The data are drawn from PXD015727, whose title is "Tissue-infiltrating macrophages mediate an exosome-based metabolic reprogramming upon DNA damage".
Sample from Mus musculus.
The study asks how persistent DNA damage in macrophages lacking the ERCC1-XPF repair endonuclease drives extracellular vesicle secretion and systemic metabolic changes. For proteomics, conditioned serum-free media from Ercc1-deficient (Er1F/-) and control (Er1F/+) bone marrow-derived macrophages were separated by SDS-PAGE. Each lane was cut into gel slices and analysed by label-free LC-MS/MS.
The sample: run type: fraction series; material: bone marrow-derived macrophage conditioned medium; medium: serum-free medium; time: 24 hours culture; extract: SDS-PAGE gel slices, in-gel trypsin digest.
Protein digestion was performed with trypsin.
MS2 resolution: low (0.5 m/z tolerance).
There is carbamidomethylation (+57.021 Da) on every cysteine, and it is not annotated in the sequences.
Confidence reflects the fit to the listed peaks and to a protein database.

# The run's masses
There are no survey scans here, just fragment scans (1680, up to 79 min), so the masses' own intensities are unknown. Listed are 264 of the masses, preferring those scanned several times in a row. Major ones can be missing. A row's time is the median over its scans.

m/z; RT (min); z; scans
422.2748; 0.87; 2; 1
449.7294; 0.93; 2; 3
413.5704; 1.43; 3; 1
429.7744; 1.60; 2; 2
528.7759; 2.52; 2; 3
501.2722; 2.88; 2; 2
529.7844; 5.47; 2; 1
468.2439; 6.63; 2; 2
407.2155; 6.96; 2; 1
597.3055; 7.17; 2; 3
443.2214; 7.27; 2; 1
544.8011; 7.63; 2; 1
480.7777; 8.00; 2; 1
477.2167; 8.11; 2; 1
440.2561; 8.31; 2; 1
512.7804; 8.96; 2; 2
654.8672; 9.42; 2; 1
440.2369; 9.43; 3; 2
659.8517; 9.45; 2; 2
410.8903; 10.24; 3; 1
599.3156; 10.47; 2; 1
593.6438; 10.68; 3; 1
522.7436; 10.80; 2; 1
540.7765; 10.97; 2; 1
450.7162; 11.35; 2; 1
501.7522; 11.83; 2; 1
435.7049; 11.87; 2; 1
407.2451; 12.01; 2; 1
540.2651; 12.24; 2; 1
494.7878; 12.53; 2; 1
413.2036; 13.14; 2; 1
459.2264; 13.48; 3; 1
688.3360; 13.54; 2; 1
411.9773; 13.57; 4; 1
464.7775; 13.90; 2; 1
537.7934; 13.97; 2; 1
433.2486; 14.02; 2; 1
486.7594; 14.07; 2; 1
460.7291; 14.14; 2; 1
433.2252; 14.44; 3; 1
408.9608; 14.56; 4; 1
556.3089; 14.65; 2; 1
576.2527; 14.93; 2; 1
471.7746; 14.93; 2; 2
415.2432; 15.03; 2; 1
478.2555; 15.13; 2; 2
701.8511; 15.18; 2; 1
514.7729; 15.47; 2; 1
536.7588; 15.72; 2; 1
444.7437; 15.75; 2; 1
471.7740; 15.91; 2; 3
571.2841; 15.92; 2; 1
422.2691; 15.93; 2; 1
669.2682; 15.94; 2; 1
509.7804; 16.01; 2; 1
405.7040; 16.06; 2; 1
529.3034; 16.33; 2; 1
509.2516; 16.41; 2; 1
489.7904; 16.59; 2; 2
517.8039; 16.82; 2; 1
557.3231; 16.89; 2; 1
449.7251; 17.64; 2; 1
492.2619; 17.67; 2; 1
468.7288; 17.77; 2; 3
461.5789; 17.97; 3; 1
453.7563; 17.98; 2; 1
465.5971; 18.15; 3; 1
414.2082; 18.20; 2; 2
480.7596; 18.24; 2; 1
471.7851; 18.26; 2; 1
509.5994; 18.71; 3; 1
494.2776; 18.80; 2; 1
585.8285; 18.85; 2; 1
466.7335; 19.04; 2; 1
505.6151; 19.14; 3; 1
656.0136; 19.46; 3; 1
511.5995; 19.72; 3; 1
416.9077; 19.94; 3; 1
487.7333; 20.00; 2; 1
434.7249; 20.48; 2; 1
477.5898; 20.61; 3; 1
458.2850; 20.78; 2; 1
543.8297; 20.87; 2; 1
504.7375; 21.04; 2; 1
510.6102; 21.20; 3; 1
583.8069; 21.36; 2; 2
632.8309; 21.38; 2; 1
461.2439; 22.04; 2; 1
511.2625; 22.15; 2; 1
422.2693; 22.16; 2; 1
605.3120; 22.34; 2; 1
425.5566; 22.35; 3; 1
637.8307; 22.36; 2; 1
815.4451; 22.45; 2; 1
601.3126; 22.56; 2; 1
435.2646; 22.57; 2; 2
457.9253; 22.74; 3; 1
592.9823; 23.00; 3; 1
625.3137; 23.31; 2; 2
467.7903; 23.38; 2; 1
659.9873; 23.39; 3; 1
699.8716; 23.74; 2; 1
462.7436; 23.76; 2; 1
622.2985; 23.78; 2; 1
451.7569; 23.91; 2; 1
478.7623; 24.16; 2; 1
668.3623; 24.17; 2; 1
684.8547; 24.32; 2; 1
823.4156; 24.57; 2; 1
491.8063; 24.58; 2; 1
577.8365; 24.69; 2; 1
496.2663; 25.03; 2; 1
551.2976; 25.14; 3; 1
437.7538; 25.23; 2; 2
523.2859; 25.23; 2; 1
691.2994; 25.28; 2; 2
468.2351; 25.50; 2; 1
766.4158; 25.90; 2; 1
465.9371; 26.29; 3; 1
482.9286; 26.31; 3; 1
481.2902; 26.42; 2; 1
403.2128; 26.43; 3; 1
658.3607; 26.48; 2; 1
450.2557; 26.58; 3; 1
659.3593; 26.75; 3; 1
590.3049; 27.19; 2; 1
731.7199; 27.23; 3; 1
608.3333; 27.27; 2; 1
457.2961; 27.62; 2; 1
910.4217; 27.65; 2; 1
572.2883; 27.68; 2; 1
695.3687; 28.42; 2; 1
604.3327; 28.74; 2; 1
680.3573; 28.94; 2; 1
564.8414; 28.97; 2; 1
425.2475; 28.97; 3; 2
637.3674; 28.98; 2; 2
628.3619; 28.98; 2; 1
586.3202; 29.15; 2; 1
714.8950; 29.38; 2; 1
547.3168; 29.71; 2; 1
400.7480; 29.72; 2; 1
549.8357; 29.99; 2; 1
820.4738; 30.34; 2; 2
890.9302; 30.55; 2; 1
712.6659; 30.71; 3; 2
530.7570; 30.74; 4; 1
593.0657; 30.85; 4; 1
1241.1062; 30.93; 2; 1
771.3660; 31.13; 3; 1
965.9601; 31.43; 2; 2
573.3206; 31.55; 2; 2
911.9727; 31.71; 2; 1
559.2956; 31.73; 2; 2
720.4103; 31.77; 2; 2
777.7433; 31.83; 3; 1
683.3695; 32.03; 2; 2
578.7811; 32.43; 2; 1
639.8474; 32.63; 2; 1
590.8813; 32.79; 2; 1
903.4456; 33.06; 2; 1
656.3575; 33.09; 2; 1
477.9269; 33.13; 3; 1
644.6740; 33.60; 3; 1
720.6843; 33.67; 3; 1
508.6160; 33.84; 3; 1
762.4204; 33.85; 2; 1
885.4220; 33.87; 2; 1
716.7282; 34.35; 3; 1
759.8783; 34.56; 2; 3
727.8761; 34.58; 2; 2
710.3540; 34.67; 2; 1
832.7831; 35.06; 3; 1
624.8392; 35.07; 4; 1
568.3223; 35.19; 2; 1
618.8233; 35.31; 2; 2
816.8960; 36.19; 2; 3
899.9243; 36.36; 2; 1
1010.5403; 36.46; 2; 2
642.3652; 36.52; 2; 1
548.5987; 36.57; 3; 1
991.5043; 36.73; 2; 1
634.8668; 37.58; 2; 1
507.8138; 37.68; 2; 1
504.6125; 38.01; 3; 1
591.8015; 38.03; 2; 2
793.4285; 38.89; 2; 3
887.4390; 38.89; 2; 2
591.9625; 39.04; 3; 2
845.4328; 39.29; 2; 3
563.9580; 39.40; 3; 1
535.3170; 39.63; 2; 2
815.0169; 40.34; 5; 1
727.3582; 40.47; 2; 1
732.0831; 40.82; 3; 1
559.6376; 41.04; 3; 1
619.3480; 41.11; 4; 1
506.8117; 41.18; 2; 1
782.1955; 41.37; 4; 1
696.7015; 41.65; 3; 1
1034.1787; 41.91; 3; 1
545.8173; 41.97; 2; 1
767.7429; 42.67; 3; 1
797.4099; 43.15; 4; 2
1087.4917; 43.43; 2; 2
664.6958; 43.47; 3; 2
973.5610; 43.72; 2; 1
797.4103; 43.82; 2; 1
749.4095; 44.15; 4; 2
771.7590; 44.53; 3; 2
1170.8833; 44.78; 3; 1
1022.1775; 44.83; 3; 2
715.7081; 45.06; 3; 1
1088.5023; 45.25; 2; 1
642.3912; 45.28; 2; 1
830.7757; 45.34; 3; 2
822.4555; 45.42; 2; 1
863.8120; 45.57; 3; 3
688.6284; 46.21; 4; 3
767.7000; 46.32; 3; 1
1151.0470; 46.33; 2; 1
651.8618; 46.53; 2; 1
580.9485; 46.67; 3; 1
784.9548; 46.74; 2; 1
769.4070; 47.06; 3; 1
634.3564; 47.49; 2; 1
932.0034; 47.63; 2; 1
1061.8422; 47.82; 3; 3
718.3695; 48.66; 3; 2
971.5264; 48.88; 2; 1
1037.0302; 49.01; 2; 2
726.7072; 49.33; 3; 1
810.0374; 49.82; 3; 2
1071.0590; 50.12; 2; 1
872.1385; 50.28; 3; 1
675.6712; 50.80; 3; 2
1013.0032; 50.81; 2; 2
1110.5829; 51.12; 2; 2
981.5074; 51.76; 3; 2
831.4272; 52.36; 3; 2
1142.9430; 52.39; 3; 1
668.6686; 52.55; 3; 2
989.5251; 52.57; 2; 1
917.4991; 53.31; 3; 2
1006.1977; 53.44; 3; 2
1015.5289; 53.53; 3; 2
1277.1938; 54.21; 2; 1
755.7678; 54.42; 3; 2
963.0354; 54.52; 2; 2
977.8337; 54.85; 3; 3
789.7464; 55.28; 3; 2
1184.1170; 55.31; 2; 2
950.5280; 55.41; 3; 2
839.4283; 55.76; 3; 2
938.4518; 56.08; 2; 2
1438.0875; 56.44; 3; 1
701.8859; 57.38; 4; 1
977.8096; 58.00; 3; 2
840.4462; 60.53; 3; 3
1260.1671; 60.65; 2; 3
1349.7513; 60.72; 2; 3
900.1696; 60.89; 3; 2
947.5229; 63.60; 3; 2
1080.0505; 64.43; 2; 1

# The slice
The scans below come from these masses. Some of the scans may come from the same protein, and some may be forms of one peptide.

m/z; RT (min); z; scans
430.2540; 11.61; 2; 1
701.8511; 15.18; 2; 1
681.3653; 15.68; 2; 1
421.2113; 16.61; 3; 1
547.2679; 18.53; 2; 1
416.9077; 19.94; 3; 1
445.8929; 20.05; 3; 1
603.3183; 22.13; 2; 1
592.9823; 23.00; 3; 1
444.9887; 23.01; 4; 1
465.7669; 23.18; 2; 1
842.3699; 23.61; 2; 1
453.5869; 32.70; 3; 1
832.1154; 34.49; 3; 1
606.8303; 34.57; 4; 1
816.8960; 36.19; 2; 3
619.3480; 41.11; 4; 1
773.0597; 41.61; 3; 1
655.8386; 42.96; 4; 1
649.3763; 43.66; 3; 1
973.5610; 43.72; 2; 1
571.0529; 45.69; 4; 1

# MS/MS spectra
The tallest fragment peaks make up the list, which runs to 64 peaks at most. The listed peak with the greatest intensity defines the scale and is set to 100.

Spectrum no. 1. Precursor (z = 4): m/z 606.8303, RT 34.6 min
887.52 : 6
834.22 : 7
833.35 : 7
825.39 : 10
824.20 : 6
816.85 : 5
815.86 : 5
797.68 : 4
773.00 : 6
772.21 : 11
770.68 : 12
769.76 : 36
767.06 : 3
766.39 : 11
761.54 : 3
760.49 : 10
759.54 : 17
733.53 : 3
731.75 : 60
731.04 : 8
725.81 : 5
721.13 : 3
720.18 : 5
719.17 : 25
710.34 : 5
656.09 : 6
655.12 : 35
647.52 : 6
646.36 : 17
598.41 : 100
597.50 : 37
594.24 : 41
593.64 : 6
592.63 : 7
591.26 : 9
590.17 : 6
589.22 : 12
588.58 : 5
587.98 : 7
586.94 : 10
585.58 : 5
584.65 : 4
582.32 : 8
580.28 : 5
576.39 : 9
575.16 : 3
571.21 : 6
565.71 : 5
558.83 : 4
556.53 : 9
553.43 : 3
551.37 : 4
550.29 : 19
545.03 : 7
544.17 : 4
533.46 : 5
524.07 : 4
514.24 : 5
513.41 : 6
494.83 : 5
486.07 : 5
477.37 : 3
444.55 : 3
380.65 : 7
Identified fragments: y10++ 597.50, y13++ 769.76, y11++ 655.12, y12++ 719.17, b6 759.54, b5 646.36, y19+++ 766.39, b6 iso1 760.49, y5 556.53, b7 887.52, b5 iso1 647.52, b4 533.46
Rank 1: KM(+15.99)QELLQTQDFSKFQALKPK (prob. 99%)
Protein: EH domain-containing protein 1 (Ehd1, Q9WVK4)

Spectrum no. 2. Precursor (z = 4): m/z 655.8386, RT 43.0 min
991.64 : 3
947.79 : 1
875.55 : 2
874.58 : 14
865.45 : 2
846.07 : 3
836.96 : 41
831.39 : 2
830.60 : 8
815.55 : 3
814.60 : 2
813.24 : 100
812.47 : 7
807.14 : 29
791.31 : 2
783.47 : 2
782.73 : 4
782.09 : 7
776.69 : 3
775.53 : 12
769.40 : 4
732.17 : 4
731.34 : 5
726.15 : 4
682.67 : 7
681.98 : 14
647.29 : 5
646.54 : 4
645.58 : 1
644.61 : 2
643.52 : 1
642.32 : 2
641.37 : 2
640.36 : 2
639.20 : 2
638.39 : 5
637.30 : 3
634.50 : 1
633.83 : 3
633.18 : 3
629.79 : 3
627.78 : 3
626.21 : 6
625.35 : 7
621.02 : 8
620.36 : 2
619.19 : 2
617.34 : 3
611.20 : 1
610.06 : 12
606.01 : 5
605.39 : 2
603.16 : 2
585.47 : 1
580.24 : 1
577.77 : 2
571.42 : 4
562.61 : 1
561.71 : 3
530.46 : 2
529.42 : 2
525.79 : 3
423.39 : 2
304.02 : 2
Identified fragments: y22+++ 813.24, y22-H2O+++ or y22-NH3+++ 807.14, y11++ 681.98, y16++ 874.58, y21+++ 775.53, y13++ 782.09, y15++ 846.07, y18++ 991.64, b13++ 629.79
Rank 1: IALM(+15.99)GHSFGGATVLQALSEDQRFR (prob. 99%)
Protein: Platelet-activating factor acetylhydrolase (Pla2g7, Q60963)

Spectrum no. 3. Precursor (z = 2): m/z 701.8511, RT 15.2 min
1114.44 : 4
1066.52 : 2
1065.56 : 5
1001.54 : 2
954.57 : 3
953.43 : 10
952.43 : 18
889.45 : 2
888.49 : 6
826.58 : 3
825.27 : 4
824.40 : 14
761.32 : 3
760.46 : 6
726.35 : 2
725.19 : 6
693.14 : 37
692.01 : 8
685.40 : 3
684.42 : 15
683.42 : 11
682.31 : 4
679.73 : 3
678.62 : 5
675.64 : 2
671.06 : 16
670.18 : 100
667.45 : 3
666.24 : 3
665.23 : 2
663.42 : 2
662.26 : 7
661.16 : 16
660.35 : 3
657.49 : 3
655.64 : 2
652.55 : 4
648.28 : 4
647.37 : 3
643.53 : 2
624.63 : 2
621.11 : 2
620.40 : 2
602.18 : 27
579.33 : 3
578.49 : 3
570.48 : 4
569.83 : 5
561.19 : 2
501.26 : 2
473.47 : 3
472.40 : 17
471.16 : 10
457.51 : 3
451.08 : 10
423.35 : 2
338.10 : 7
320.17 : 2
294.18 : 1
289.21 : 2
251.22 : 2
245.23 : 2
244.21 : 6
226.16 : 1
Identified fragments: p-H2O++ 693.14, y10++ 602.18, y8 952.43, y7 824.40, b4 451.08, y8 iso1 953.43, b3 338.10, y6 725.19, y9 1065.56, b9 1114.44, b5 579.33, b6-H2O 660.35, y3 289.21, a4 423.35, y6 iso1 726.35, y9 iso1 1066.52
Rank 1: VTHIKVM(+15.99)CEGGR (prob. 99%)
Protein: Tyrosine-protein phosphatase non-receptor type 6 (Ptpn6, P29351)

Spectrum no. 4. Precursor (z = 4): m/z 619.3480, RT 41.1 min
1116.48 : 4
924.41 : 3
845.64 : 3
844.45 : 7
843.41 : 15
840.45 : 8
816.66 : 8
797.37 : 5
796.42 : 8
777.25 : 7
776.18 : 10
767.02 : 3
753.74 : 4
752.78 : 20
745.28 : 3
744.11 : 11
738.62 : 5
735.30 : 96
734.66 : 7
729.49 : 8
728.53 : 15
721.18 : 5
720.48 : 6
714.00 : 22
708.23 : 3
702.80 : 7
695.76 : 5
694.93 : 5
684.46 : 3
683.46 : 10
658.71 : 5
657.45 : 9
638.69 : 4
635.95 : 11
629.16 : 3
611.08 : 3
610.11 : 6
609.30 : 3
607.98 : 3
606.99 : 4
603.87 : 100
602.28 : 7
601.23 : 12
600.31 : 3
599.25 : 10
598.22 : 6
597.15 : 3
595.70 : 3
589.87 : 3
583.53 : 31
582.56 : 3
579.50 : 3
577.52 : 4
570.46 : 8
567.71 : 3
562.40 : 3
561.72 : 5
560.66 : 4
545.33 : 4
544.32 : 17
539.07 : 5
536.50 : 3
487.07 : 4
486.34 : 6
Identified fragments: b14++ 752.78, y5 544.32, y8 843.41, y7 728.53, y17+++ 635.95, y14++ 776.18, b7 683.46, y6 657.45, y7 iso1 729.49, b15++ 816.66, y15++ 840.45, b8 796.42, y8 iso1 844.45, b8 iso1 797.37, y5 iso1 545.33, b7 iso1 684.46
Rank 1: SGKPAELLKM(+15.99)FGIDKDAIVQAVK (prob. 99%)
Protein: Transketolase (Tkt, P40142)

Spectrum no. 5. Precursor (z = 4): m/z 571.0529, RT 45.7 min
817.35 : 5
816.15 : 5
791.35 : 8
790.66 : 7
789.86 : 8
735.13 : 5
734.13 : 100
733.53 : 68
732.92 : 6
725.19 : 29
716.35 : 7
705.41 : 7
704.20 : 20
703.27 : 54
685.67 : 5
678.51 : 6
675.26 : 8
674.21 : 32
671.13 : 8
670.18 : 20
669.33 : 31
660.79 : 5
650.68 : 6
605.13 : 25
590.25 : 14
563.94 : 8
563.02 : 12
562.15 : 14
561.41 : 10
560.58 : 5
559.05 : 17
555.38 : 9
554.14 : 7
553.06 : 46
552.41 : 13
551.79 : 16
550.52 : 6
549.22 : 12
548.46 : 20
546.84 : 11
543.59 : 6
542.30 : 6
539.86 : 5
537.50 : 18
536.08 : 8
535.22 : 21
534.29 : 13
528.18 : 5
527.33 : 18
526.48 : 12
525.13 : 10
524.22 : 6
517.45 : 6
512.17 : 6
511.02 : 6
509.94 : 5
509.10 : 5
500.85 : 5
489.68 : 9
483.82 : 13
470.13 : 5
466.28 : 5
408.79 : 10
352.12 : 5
Identified fragments: y12++ 733.53, b6 703.27, y17+++ 674.21, y11++ 669.33, y10++ 605.13, b6 iso1 704.20, y9++ 548.46, b9++ 537.50, b5 590.25, y13++ 789.86
Rank 1: NM(+15.99)AEQIIQEIYSQVQSKKK (prob. 99%)
Protein: Transketolase (Tkt, P40142)

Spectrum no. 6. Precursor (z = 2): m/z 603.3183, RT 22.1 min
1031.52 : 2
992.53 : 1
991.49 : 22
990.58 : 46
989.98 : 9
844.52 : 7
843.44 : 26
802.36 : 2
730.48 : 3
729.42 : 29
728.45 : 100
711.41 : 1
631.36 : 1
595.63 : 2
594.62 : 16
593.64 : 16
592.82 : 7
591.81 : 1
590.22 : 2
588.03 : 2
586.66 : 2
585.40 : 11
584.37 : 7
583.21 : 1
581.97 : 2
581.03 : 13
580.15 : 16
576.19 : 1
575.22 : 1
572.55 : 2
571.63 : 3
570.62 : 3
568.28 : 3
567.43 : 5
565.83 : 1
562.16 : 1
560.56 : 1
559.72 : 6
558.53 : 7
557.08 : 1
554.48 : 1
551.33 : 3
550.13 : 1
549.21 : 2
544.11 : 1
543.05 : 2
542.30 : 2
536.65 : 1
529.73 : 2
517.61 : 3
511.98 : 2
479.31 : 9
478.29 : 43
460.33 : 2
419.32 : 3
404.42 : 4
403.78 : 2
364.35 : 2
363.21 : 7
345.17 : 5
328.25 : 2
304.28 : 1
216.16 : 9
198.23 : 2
Identified fragments: y5 728.45, y3 or b4 478.29, y5 iso1 729.42
Rank 1: SSFRIHRM(+15.99)R (prob. 75%); else none of these (prob. 25%)
Protein: Zinc finger protein basonuclin-2 (Bnc2, Q8BMQ3), if the peptide is right

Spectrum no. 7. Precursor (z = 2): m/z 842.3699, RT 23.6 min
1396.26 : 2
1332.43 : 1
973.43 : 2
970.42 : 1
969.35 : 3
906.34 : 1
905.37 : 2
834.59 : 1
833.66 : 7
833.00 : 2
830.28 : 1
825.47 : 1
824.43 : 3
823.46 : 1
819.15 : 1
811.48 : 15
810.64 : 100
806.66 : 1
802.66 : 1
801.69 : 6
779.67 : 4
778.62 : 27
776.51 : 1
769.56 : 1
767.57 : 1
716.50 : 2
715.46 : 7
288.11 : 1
Identified fragments: b7 715.46, y7 969.35, b7 iso1 716.50, b9 973.43, y7 iso1 970.42, y2 288.11
Rank 1: (+42.01)-ARGSVSDEEM(+15.99)M(+15.99)ELR (prob. 60%); else none of these (prob. 40%)
Protein: Plastin-2 (Lcp1, Q61233), if the peptide is right

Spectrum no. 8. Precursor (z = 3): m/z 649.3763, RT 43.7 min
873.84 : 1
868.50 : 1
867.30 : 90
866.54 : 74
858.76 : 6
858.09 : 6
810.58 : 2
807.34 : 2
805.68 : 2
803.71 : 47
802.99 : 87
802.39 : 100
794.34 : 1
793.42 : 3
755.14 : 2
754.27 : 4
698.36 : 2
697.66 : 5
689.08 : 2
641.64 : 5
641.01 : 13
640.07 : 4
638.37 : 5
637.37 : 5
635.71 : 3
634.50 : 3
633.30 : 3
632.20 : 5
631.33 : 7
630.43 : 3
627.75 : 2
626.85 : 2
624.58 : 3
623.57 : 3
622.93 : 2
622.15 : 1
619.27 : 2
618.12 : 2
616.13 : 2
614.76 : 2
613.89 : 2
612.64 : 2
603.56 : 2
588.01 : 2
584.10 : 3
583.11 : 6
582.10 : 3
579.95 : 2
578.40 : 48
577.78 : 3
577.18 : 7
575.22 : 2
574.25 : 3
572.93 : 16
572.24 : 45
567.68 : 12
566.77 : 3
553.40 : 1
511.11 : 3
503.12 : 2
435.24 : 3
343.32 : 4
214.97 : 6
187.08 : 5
Identified fragments: y14++ 802.39, y15++ 866.54, y15+++ 578.40, y11++ 641.01, y10++ 567.68, a2 187.08, b3 343.32
Rank 1: TLQPLLFINSAKFQTPK (prob. 90%)
Protein: Platelet-activating factor acetylhydrolase (Pla2g7, Q60963)

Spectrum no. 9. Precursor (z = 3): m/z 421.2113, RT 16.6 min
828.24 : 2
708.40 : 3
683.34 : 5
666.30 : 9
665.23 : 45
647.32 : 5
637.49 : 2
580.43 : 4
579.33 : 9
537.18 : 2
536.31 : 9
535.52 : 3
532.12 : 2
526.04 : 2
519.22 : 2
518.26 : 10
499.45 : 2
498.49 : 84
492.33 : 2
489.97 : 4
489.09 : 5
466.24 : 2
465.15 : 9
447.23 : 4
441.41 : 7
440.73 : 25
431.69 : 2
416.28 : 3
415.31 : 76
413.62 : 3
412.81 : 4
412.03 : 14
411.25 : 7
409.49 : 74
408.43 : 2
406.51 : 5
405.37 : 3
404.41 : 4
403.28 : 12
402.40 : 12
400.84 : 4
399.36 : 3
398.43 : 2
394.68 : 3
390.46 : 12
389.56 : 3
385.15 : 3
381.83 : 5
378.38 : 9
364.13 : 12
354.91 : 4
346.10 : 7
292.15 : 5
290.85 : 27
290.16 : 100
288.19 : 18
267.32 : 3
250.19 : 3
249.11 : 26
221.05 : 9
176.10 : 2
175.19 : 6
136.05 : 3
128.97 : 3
Identified fragments: y4++ 290.16, y8++ 498.49, p-H2O+++ 415.31, b6-H2O 665.23, b2-H2O 249.11, y7++ 440.73, y2 288.19, b3-H2O 364.13, y6++ 390.46, b4-H2O 465.15, b6-H2O iso1 666.30, y4 579.33, y9+++ 378.38, y1 175.19, b6 683.34, y4 iso1 580.43, y5++ 354.91, Imm-Y 136.05, y5 708.40, b4-H2O iso1 466.24
Rank 1: EHDTAEYKLR (prob. 99%)
Protein: Tyrosine-protein phosphatase non-receptor type 6 (Ptpn6, P29351)

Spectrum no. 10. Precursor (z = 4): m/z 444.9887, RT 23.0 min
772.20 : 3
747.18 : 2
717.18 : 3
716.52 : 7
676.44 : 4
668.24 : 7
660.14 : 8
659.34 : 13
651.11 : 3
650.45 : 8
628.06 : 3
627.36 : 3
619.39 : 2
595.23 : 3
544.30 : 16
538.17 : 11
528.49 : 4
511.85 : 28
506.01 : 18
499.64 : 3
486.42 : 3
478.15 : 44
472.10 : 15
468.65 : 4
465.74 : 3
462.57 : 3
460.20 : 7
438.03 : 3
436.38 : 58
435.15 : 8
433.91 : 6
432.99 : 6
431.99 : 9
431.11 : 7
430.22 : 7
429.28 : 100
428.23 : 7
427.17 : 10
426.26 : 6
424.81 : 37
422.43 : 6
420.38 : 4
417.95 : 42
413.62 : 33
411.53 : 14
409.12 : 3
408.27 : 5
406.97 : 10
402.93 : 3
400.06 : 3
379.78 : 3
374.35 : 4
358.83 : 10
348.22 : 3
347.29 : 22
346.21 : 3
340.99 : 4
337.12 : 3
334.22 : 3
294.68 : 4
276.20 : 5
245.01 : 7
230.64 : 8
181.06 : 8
Identified fragments: y13+++ 478.15, y11+++ 413.62, y14+++ 511.85, y3 347.29, y15+++ 544.30, b10++ or y15-H2O+++ 538.17, y4++ 230.64, b2 245.01, y2 276.20, b6 627.36, b3 346.21
Rank 1: M(+15.99)PTPPSYKVGDKIATR (prob. 99%)
Protein: Transketolase (Tkt, P40142)

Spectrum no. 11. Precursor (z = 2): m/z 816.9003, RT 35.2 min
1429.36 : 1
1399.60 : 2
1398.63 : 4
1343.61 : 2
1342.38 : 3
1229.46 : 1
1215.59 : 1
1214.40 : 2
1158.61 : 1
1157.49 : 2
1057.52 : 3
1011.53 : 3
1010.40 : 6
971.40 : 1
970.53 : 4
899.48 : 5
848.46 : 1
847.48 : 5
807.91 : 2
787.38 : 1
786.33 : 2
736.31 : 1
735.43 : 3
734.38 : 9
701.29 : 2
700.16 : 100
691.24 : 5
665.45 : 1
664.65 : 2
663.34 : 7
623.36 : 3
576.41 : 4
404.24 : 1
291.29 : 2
Identified fragments: y14++ 700.16, y8 734.38, y7 663.34, y10 1010.40, y9 847.48, b8 899.48, b9 970.53, y6 576.41, y14 1398.63, b6 623.36, b10 1057.52, y10 iso1 1011.53, p-H2O++ 807.91, b7 786.33, y14 iso1 1399.60, y11 1157.49, y4 404.24, y9 iso1 848.46, b12 1229.46, b9 iso1 971.40, y11 iso1 1158.61, b7 iso1 787.38
Rank 1: YAPSGFYIASGDISGK (prob. 99%)
Protein: WD repeat-containing protein 1 (Wdr1, O88342)

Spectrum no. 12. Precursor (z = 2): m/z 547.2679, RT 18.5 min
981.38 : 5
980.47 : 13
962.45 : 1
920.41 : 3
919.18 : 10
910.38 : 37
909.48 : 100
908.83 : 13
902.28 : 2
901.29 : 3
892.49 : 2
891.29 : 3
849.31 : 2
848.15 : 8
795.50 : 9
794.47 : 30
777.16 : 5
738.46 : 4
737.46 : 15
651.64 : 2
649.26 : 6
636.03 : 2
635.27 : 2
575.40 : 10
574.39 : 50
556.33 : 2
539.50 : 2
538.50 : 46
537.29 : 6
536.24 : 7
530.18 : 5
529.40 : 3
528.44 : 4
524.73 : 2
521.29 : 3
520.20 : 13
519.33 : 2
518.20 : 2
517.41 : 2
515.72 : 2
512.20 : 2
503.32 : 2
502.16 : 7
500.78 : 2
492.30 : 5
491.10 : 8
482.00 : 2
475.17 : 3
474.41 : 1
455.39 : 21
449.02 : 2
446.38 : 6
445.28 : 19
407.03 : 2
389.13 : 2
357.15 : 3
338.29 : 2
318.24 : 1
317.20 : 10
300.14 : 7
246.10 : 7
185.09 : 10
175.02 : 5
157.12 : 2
Identified fragments: y8 909.48, y5 574.39, p-H2O++ 538.50, y8 iso1 910.38, y7 794.47, y8++ 455.39, y4 445.28, y6 737.46, y9 980.47, b5 520.20, y5 iso1 575.40, b2 185.09, y3 317.20, y7 iso1 795.50, y9++ 491.10, y2 246.10, b5-H2O 502.16, y4 iso1 446.38, b6 649.26, y9 iso1 981.38, y1 175.02, y6 iso1 738.46, b5 iso1 521.29, b4 357.15, b5-H2O iso1 503.32, y5-H2O 556.33, y9-H2O 962.45
Rank 1: IADGYEQAAR (prob. 99%)
Protein: T-complex protein 1 subunit epsilon (Cct5, P80316)

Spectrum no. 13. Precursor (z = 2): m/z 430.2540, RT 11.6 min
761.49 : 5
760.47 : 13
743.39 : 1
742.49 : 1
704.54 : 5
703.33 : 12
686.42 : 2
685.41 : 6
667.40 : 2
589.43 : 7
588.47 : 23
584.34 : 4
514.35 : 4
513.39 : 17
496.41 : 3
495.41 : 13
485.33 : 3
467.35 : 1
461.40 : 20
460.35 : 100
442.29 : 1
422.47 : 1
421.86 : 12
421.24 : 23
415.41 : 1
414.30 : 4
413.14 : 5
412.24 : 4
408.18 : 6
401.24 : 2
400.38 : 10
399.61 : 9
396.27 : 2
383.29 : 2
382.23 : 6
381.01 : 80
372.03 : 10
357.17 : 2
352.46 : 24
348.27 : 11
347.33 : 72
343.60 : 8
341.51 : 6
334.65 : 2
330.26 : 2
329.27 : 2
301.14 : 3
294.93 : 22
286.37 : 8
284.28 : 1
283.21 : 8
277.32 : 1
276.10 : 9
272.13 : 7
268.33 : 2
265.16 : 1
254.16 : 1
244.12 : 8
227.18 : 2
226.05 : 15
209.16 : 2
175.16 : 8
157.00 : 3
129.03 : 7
Identified fragments: y4 460.35, y7++ 381.01, y3 347.33, y6++ 352.46, y5 588.47, p-H2O++ 421.24, y5++ 294.93, y4 iso1 461.40, b5 513.39, b5-H2O 495.41, y7 760.47, y6 703.33, b4 400.38, y2 276.10, y1 175.16, a3 244.12, y5 iso1 589.43, b3 272.13, y7 iso1 761.49, b6 584.34, b5 iso1 514.35, a5 485.33, b4 iso1 401.24
Rank 1: VGDKIATR (prob. 99%)
Protein: Transketolase (Tkt, P40142)

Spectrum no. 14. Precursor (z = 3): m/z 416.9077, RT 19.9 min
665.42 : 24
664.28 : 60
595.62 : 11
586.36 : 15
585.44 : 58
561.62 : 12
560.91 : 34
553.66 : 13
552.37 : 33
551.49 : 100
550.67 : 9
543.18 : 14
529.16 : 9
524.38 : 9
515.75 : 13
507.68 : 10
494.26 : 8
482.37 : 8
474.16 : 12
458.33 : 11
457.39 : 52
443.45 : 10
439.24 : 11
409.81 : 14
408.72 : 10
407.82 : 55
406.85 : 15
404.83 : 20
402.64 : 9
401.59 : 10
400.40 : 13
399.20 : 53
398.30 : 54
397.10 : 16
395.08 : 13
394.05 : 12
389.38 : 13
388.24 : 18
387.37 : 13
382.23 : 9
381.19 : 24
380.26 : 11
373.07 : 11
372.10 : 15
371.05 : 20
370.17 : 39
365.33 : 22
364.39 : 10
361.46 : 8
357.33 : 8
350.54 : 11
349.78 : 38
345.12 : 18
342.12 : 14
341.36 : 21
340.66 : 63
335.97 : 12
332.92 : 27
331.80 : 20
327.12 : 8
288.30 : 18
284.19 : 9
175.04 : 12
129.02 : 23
Identified fragments: y5 551.49, y6 664.28, b6 585.44, b5 457.39, b4 370.17, b7++ 349.78, y5 iso1 552.37, y6++ 332.92, y6 iso1 665.42, y3 365.33, y7++ 397.10, b6 iso1 586.36, b5 iso1 458.33, y4 494.26
Rank 1: RAAASKLGEFAK (prob. 98%)
Protein: Serine/threonine-protein phosphatase 2A 65 kDa regulatory subunit A alpha isoform (Ppp2r1a, Q76MZ3) (or a close relative)

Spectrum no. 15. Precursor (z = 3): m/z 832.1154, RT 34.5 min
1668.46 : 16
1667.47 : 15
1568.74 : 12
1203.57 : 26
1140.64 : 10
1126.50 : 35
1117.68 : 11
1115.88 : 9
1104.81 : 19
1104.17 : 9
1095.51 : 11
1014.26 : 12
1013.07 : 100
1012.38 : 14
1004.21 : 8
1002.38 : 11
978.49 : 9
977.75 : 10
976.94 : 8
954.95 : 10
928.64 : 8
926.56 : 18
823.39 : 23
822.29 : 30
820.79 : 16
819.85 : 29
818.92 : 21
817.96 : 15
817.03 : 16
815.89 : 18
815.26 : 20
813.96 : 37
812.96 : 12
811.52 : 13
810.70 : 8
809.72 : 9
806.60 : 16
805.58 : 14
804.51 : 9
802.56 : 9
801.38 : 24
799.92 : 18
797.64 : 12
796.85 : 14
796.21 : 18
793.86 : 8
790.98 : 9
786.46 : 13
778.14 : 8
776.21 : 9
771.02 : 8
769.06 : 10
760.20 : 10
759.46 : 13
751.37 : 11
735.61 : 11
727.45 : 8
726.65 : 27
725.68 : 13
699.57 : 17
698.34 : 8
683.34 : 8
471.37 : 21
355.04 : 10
Identified fragments: b20++ 1126.50, y4 471.37, y8 926.56, y6 699.57, y14++ 759.46, b14 1568.74, b13++ 735.61, y18++ 1002.38, b9 1140.64, b17++ 954.95, y20++ 1115.88
Rank 1: YTNLTLRDYSGQGVVKLDVQPK (prob. 99%)
Protein: WD repeat-containing protein 1 (Wdr1, O88342)

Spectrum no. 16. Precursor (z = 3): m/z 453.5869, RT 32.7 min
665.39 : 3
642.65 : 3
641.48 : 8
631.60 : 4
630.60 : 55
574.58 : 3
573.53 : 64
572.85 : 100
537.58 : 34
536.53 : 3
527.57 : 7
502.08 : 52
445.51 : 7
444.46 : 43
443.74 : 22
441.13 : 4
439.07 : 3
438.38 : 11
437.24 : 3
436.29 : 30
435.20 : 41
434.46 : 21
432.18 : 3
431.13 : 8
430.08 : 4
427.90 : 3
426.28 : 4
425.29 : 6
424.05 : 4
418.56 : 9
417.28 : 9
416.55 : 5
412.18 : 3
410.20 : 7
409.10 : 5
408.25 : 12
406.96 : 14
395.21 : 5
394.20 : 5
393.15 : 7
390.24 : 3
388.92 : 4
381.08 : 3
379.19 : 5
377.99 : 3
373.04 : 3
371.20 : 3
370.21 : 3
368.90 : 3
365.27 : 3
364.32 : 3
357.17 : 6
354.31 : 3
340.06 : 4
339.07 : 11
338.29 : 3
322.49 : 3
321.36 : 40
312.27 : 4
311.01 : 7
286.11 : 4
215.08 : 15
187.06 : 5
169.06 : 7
Identified fragments: y10++ 572.85, y11++ 630.60, y8++ 502.08, y5++ 321.36, y9++ 537.58, y7-NH3++ or y7-H2O++ 443.74, b2 215.08, b8++ 408.25, b4-H2O 339.07, y5 641.48, b4 357.17, b3 286.11, y5 iso1 642.65
Rank 1: VDAAVFDPLRQK (prob. 99%)
Protein: Macrophage metalloelastase (Mmp12, P34960)

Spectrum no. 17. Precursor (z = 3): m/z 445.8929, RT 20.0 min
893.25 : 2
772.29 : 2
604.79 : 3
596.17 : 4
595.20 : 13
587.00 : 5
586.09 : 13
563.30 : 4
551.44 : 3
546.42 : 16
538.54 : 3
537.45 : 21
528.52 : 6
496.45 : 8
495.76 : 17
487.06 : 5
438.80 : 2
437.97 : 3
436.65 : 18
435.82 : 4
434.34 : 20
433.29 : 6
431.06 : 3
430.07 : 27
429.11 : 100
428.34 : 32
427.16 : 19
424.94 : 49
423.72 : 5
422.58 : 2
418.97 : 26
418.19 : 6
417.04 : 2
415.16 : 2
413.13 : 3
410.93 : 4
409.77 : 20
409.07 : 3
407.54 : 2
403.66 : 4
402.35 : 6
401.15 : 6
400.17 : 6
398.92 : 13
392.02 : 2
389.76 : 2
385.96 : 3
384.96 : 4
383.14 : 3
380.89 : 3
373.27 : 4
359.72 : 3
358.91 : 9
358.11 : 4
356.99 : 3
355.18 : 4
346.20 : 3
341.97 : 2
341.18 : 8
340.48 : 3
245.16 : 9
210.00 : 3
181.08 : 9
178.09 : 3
Identified fragments: y9++ 495.76, y5 546.42, y7++ 398.92, y11++ or b11++ 595.20, b2 245.16, y4 418.19, b3 346.20
Rank 1: M(+15.99)PTPPSYKVGDK (prob. 99%)
Protein: Transketolase (Tkt, P40142)

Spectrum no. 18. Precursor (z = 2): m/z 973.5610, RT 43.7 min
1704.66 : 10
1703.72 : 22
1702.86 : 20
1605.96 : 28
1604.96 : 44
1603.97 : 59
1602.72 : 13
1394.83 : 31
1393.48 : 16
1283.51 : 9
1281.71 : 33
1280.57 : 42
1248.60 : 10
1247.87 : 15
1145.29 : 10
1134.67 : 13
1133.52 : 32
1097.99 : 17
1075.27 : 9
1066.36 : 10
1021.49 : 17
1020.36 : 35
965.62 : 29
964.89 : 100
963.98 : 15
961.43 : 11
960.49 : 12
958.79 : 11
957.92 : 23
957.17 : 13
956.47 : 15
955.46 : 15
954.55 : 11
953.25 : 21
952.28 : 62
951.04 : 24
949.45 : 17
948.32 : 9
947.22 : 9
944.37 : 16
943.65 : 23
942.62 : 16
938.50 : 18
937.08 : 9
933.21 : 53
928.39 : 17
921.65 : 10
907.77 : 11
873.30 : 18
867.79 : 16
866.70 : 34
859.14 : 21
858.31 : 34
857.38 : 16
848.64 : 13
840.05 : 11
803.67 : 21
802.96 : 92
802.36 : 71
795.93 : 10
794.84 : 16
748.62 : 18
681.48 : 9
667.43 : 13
Identified fragments: p-H2O++ 964.89, y14++ 802.96, y14 1603.97, y14 iso1 1604.96, y11 1280.57, y9 1020.36, y15++ 866.70, y11 iso1 1281.71, y10 1133.52, b15 iso1 1703.72, b15 1702.86, y9 iso1 1021.49, y12 1393.48, y10 iso1 1134.67
Rank 1: TLQPLLFINSAKFQTPK (prob. 99%)
Protein: Platelet-activating factor acetylhydrolase (Pla2g7, Q60963)

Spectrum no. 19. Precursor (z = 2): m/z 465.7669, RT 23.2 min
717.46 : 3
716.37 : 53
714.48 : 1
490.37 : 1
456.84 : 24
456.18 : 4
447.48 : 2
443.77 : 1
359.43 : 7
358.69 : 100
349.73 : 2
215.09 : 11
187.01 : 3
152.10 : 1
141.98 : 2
Identified fragments: no ion series assigned
Rank 1: unassigned

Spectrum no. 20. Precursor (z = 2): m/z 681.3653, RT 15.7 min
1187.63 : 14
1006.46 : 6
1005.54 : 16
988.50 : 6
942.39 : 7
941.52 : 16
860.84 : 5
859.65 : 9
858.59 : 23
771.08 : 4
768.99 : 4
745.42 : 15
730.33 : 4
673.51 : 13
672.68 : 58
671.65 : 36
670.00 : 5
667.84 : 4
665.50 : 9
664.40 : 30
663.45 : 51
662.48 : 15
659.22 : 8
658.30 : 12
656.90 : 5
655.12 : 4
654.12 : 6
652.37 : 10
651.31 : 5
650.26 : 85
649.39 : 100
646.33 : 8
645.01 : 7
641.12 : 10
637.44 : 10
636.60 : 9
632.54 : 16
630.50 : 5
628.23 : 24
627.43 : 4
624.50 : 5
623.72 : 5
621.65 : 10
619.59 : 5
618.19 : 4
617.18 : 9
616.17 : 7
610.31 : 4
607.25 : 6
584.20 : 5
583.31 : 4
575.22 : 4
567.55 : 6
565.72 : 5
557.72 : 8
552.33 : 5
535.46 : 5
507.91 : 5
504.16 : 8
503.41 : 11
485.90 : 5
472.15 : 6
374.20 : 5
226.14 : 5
Identified fragments: p-H2O++ 672.68, y7 858.59, y8 1005.54, y5 632.54, y6 745.42, b11 1187.63, y4 503.41, y7 iso1 859.65, b6 617.18, y8 iso1 1006.46, y9++ 567.55, y3 374.20, b6 iso1 618.19, b7 730.33
Rank 1: GGNKM(+15.99)IIEEAKR (prob. 99%)
Protein: T-complex protein 1 subunit epsilon (Cct5, P80316)

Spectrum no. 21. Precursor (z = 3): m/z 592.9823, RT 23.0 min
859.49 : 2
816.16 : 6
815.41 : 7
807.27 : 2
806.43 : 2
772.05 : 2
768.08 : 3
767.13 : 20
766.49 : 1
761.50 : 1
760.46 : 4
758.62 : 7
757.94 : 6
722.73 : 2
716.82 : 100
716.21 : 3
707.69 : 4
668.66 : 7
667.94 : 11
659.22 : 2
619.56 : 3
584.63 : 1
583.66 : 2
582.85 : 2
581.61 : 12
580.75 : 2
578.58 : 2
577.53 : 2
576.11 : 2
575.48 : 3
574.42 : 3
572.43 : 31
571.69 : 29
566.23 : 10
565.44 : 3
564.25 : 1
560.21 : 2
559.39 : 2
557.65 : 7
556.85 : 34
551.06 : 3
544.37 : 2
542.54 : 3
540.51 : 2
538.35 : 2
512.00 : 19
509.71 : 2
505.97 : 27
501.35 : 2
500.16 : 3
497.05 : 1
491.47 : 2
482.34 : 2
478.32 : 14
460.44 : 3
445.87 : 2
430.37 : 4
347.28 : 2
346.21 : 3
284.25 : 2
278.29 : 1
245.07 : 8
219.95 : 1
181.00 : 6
Same neutral mass as scan 10, in a different charge state and at about the same time. Recurring here: that scan's b2, b3, y13+++ and y14+++.
Identified fragments: y13++ 716.82, y14++ 767.13, y14+++ 512.00, y13+++ 478.32, y12++ 667.94, b2 245.07, y7 760.46, y8++ 430.37, y11++ 619.56, b3 346.21, y10++ 576.11, y8 859.49, y7 iso1 761.50
Rank 1: M(+15.99)PTPPSYKVGDKIATR (prob. 99%)
Protein: Transketolase (Tkt, P40142)

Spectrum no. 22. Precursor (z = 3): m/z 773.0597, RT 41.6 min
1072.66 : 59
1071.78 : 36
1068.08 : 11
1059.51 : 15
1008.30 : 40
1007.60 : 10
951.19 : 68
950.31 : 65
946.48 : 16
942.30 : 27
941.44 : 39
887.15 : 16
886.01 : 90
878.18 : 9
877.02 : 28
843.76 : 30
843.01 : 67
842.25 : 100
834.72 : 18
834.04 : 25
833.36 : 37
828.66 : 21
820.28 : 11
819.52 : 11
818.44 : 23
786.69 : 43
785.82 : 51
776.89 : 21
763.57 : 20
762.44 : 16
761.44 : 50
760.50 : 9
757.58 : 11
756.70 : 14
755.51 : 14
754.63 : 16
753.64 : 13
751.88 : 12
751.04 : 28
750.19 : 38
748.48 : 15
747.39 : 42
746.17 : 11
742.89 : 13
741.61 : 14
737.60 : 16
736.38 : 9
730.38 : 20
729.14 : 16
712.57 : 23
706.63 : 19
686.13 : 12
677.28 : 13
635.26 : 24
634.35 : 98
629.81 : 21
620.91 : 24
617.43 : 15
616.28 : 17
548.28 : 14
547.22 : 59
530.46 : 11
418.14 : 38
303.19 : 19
Identified fragments: b17++ 842.25, y5 634.35, b18++ 886.01, b19++ 950.31, y4 547.22, b16++ 785.82, y6 747.39, b20++ 1008.30, y3 418.14, b15++ 750.19, y5 iso1 635.26, y7 818.44, b13++ 629.81, y6-NH3 730.38, y2 303.19, y5-H2O 616.28, y8 946.48, y9 1059.51, y6 iso1 748.48, y4 iso1 548.28, y7 iso1 819.52
Rank 1: IALM(+15.99)GHSFGGATVLQALSEDQR (prob. 90%)
Protein: Platelet-activating factor acetylhydrolase (Pla2g7, Q60963)

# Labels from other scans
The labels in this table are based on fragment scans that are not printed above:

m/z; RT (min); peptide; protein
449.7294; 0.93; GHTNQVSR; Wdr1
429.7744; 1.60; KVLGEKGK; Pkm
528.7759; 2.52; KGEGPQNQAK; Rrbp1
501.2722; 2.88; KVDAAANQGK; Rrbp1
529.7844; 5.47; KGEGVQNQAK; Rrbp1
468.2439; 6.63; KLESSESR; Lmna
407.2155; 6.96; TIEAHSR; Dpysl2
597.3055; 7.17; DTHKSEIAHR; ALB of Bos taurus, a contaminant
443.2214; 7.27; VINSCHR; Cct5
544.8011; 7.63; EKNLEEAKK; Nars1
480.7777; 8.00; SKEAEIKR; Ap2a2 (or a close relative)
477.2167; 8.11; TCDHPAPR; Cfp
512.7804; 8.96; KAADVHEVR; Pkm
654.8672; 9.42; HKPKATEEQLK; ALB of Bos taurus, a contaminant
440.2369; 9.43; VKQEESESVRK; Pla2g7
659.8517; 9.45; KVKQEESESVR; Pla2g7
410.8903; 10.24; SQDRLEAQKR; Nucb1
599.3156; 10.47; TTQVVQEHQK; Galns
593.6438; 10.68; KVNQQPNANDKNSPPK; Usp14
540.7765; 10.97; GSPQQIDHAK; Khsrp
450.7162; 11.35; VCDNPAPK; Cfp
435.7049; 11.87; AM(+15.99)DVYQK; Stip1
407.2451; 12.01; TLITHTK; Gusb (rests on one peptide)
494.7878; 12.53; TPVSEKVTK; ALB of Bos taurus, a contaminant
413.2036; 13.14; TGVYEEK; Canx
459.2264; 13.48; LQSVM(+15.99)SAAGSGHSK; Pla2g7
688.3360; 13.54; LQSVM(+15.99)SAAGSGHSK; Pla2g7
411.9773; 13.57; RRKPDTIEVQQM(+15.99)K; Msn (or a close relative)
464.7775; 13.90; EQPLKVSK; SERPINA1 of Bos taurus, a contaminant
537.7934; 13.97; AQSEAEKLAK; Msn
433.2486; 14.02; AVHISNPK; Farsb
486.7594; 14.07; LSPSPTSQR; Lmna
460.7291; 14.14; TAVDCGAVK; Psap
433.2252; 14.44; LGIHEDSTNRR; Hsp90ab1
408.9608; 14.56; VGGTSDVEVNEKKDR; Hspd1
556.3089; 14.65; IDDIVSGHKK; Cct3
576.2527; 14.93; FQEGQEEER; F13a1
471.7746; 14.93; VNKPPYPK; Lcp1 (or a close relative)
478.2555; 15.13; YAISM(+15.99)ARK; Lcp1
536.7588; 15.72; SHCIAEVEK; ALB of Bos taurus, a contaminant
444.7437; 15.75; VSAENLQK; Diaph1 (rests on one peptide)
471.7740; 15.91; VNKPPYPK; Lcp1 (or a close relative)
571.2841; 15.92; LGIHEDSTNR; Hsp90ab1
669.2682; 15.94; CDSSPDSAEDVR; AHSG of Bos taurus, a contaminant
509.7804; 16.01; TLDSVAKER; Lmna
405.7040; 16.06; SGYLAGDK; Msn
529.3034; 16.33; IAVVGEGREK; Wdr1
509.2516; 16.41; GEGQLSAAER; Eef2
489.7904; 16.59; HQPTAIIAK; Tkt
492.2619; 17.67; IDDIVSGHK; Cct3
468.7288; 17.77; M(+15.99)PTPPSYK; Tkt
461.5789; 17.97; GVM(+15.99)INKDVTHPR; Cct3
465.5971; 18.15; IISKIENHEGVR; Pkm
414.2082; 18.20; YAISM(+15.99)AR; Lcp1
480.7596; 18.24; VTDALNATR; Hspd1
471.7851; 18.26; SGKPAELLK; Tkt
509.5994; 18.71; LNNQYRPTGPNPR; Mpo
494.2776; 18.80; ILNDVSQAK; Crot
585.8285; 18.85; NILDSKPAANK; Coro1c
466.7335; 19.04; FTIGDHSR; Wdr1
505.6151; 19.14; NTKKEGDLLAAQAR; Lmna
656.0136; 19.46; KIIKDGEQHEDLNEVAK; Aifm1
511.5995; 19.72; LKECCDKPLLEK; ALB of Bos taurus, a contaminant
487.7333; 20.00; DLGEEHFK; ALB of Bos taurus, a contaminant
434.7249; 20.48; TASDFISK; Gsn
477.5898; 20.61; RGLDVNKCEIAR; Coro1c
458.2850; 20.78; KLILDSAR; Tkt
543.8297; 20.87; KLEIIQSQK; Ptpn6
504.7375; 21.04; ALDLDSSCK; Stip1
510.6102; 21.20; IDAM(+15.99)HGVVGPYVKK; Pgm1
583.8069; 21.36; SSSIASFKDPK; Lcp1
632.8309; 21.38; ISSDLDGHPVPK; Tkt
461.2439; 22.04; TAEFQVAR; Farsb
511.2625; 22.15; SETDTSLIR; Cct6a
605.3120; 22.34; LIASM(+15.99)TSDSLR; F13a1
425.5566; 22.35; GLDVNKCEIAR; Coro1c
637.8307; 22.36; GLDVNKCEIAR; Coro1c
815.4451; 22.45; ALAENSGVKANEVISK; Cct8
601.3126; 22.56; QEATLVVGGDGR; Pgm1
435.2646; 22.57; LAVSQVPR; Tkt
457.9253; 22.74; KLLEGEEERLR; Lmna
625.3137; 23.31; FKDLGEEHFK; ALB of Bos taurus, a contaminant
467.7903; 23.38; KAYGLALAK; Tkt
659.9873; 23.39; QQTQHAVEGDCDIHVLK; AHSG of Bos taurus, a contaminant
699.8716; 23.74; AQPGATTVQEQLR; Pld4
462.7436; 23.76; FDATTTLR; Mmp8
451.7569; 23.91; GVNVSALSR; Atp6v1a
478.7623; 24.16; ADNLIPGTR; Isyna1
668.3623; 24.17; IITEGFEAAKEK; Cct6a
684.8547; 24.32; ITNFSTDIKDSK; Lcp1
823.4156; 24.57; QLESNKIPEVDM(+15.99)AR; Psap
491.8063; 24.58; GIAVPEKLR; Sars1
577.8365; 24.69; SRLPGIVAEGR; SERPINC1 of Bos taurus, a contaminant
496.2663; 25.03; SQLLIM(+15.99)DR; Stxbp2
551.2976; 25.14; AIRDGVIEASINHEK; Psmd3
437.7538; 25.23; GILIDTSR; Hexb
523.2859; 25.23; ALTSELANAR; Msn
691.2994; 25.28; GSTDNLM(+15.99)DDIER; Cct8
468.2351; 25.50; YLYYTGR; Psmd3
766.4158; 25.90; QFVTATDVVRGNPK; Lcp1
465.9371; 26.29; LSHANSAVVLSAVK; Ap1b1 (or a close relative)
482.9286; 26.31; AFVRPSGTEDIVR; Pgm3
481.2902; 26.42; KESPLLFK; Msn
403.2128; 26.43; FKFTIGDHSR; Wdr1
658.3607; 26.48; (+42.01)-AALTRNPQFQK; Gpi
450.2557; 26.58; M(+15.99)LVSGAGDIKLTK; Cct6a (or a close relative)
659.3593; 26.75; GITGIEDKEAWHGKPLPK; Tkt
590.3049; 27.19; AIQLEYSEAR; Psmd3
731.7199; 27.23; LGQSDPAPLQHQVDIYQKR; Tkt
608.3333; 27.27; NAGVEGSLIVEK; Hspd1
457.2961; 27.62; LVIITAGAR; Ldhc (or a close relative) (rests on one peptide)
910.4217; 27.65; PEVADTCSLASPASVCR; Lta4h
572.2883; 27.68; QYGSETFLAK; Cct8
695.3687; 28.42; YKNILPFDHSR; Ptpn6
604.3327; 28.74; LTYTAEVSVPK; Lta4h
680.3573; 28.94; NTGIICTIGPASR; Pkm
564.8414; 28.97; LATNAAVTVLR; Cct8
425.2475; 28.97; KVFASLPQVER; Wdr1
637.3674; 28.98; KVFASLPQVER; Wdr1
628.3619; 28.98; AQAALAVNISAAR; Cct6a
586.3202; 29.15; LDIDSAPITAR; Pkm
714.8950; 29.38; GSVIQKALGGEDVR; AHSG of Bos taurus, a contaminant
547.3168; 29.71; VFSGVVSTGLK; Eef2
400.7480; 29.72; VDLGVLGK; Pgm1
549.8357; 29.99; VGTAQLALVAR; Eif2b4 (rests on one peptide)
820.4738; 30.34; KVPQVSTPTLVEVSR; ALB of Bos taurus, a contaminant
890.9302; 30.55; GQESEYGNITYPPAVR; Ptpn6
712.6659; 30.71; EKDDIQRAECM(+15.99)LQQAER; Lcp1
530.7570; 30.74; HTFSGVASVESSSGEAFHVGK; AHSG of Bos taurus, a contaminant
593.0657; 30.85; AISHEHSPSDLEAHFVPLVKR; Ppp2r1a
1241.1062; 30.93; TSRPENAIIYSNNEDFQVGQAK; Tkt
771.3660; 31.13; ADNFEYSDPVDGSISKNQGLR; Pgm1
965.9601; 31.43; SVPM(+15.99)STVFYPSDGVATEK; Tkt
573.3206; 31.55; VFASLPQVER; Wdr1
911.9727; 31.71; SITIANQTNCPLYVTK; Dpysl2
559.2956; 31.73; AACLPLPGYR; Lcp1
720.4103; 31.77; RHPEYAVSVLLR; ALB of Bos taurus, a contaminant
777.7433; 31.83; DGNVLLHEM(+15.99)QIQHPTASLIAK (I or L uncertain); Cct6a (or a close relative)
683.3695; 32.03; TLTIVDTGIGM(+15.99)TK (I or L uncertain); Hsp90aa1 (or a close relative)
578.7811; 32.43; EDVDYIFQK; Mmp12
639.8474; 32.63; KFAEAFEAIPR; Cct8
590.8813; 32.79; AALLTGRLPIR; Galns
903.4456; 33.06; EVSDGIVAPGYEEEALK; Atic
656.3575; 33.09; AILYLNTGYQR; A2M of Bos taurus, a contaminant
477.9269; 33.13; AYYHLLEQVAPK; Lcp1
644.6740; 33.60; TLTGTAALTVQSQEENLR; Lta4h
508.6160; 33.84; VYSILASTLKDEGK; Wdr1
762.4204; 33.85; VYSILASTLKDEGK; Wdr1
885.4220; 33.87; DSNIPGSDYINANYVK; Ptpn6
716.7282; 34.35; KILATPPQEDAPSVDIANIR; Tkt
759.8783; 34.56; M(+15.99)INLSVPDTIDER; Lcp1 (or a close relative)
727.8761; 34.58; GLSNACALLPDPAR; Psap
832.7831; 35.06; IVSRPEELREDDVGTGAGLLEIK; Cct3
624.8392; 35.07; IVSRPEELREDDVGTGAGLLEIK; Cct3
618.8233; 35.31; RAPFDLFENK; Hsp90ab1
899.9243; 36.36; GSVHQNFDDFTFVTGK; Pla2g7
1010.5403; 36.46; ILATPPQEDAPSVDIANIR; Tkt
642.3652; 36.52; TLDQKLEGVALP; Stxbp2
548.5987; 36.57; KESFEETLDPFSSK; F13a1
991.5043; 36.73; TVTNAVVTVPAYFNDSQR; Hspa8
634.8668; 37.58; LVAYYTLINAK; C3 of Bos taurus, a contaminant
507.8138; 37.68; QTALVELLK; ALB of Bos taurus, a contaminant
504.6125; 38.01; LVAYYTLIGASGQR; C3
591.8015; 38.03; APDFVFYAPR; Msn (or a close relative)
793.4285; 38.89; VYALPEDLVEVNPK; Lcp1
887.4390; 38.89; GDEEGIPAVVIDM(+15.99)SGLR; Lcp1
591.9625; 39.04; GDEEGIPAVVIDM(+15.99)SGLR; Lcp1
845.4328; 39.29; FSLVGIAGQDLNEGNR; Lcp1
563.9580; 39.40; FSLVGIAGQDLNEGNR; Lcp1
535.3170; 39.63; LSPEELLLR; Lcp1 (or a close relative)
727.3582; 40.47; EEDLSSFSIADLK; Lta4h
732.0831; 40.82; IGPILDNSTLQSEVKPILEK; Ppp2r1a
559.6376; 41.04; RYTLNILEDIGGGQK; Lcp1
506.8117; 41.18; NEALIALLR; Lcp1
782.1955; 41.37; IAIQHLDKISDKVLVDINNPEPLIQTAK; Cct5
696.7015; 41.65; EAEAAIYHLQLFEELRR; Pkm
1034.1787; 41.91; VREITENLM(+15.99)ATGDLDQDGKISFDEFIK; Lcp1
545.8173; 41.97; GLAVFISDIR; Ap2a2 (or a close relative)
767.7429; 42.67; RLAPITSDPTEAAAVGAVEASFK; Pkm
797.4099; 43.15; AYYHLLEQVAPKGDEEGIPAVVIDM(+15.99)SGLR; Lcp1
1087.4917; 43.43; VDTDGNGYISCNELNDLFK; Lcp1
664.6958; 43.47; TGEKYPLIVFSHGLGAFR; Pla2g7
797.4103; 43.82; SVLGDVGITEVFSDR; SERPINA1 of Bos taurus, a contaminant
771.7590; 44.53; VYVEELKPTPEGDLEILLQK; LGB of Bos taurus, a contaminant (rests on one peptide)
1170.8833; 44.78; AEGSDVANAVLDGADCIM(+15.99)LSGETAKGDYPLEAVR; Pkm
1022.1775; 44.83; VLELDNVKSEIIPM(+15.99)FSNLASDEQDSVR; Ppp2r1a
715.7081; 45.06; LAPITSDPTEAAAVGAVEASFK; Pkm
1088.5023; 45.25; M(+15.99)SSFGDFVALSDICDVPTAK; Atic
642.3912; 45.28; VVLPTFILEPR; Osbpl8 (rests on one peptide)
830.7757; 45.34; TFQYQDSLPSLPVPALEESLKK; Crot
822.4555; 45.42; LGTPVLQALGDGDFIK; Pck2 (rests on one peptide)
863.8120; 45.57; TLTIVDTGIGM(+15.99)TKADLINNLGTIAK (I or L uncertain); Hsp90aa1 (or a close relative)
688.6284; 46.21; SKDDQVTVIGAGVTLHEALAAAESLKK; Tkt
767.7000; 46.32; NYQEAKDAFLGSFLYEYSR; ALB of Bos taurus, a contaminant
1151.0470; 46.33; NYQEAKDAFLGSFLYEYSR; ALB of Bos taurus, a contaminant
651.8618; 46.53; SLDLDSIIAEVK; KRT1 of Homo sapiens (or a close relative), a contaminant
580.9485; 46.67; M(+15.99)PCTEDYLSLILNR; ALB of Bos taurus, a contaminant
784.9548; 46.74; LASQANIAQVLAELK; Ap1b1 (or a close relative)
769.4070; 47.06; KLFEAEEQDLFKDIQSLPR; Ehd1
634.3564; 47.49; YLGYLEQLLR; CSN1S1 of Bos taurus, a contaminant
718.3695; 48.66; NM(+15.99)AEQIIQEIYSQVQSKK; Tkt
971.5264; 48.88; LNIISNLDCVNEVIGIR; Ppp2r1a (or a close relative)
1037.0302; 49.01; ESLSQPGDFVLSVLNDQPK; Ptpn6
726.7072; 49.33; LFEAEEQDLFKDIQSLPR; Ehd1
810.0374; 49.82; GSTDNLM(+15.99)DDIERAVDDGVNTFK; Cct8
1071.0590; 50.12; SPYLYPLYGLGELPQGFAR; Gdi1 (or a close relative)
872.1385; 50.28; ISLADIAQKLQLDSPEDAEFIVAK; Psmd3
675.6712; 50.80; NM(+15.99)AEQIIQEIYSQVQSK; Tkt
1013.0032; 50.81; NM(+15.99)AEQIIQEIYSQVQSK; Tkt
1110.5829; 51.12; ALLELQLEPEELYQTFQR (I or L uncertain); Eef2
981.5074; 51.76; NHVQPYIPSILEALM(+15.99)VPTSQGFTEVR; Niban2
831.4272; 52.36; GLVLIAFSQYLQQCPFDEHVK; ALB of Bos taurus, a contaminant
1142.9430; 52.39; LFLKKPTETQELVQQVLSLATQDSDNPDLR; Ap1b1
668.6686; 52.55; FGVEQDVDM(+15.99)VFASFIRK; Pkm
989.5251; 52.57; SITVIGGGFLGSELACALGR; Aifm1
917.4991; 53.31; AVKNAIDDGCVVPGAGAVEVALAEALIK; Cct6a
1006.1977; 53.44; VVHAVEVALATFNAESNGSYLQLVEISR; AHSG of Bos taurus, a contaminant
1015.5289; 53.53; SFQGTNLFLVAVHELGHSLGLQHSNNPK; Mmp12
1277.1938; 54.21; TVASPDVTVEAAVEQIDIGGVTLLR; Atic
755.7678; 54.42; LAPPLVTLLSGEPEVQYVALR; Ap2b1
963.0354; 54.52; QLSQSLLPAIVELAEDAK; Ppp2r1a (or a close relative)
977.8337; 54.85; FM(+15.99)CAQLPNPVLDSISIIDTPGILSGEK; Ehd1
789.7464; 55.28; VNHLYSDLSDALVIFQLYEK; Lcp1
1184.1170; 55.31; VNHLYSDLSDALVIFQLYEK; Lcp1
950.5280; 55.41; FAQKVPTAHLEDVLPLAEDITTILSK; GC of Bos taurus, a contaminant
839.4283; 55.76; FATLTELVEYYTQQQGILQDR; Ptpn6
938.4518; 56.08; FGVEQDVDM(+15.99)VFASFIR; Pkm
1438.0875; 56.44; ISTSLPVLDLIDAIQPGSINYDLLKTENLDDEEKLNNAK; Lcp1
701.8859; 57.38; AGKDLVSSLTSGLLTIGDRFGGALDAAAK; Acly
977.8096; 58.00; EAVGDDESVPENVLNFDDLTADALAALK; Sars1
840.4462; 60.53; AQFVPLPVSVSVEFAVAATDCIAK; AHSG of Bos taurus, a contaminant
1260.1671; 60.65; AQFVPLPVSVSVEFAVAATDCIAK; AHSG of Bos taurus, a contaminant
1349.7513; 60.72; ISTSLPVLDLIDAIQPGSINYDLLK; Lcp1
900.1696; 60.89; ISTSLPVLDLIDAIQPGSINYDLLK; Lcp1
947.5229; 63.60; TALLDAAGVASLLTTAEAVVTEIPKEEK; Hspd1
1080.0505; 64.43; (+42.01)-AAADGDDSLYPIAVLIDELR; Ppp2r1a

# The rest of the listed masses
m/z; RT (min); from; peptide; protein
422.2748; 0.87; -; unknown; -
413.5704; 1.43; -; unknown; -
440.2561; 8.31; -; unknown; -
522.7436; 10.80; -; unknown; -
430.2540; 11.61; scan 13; VGDKIATR; Tkt
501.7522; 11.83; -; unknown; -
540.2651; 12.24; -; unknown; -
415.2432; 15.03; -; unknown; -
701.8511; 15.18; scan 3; VTHIKVM(+15.99)CEGGR; Ptpn6
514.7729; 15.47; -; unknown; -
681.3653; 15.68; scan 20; GGNKM(+15.99)IIEEAKR; Cct5
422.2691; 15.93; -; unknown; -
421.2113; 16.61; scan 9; EHDTAEYKLR; Ptpn6
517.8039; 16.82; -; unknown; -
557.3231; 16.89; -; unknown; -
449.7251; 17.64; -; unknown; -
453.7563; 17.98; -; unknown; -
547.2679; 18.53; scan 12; IADGYEQAAR; Cct5
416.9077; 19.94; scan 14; RAAASKLGEFAK; Ppp2r1a (or a close relative)
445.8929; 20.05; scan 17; M(+15.99)PTPPSYKVGDK; Tkt
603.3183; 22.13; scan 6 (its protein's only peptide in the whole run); SSFRIHRM(+15.99)R (uncertain); Bnc2, if the peptide is right (rests on one peptide)
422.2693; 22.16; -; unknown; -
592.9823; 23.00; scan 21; M(+15.99)PTPPSYKVGDKIATR; Tkt
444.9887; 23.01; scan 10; M(+15.99)PTPPSYKVGDKIATR; Tkt
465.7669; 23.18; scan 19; unknown; -
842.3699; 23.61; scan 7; (+42.01)-ARGSVSDEEM(+15.99)M(+15.99)ELR (uncertain); Lcp1, if the peptide is right
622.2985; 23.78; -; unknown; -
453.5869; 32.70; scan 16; VDAAVFDPLRQK; Mmp12
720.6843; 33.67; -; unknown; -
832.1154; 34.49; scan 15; YTNLTLRDYSGQGVVKLDVQPK; Wdr1
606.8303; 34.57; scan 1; KM(+15.99)QELLQTQDFSKFQALKPK; Ehd1
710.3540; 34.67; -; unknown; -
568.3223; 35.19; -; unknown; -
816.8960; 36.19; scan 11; YAPSGFYIASGDISGK; Wdr1
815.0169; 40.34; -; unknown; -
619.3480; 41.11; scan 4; SGKPAELLKM(+15.99)FGIDKDAIVQAVK; Tkt
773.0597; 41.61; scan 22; IALM(+15.99)GHSFGGATVLQALSEDQR; Pla2g7
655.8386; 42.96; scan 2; IALM(+15.99)GHSFGGATVLQALSEDQRFR; Pla2g7
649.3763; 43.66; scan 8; TLQPLLFINSAKFQTPK; Pla2g7
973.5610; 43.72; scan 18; TLQPLLFINSAKFQTPK; Pla2g7
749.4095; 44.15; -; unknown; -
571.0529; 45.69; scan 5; NM(+15.99)AEQIIQEIYSQVQSKKK; Tkt
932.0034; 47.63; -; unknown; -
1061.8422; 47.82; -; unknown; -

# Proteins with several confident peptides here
- Scans 2, 8, 18 and 22: 3 peptides of Platelet-activating factor acetylhydrolase (Pla2g7, Q60963). These scans cover residues 266-289 and 309-325 of its 440 residues.
- Scans 3 and 9: 2 peptides of Tyrosine-protein phosphatase non-receptor type 6 (Ptpn6, P29351). These scans cover residues 164-175 and 384-393 of its 595 residues.
- Scans 4, 5, 10, 13, 17 and 21: 5 peptides of Transketolase (Tkt, P40142). These scans cover residues 265-283, 303-318 and 595-617 of its 623 residues.
- Scans 11 and 15: 2 peptides of WD repeat-containing protein 1 (Wdr1, O88342). These scans cover residues 66-81 and 390-411 of its 606 residues.
- Scans 12 and 20: 2 peptides of T-complex protein 1 subunit epsilon (Cct5, P80316). These scans cover residues 133-142 and 389-400 of its 541 residues.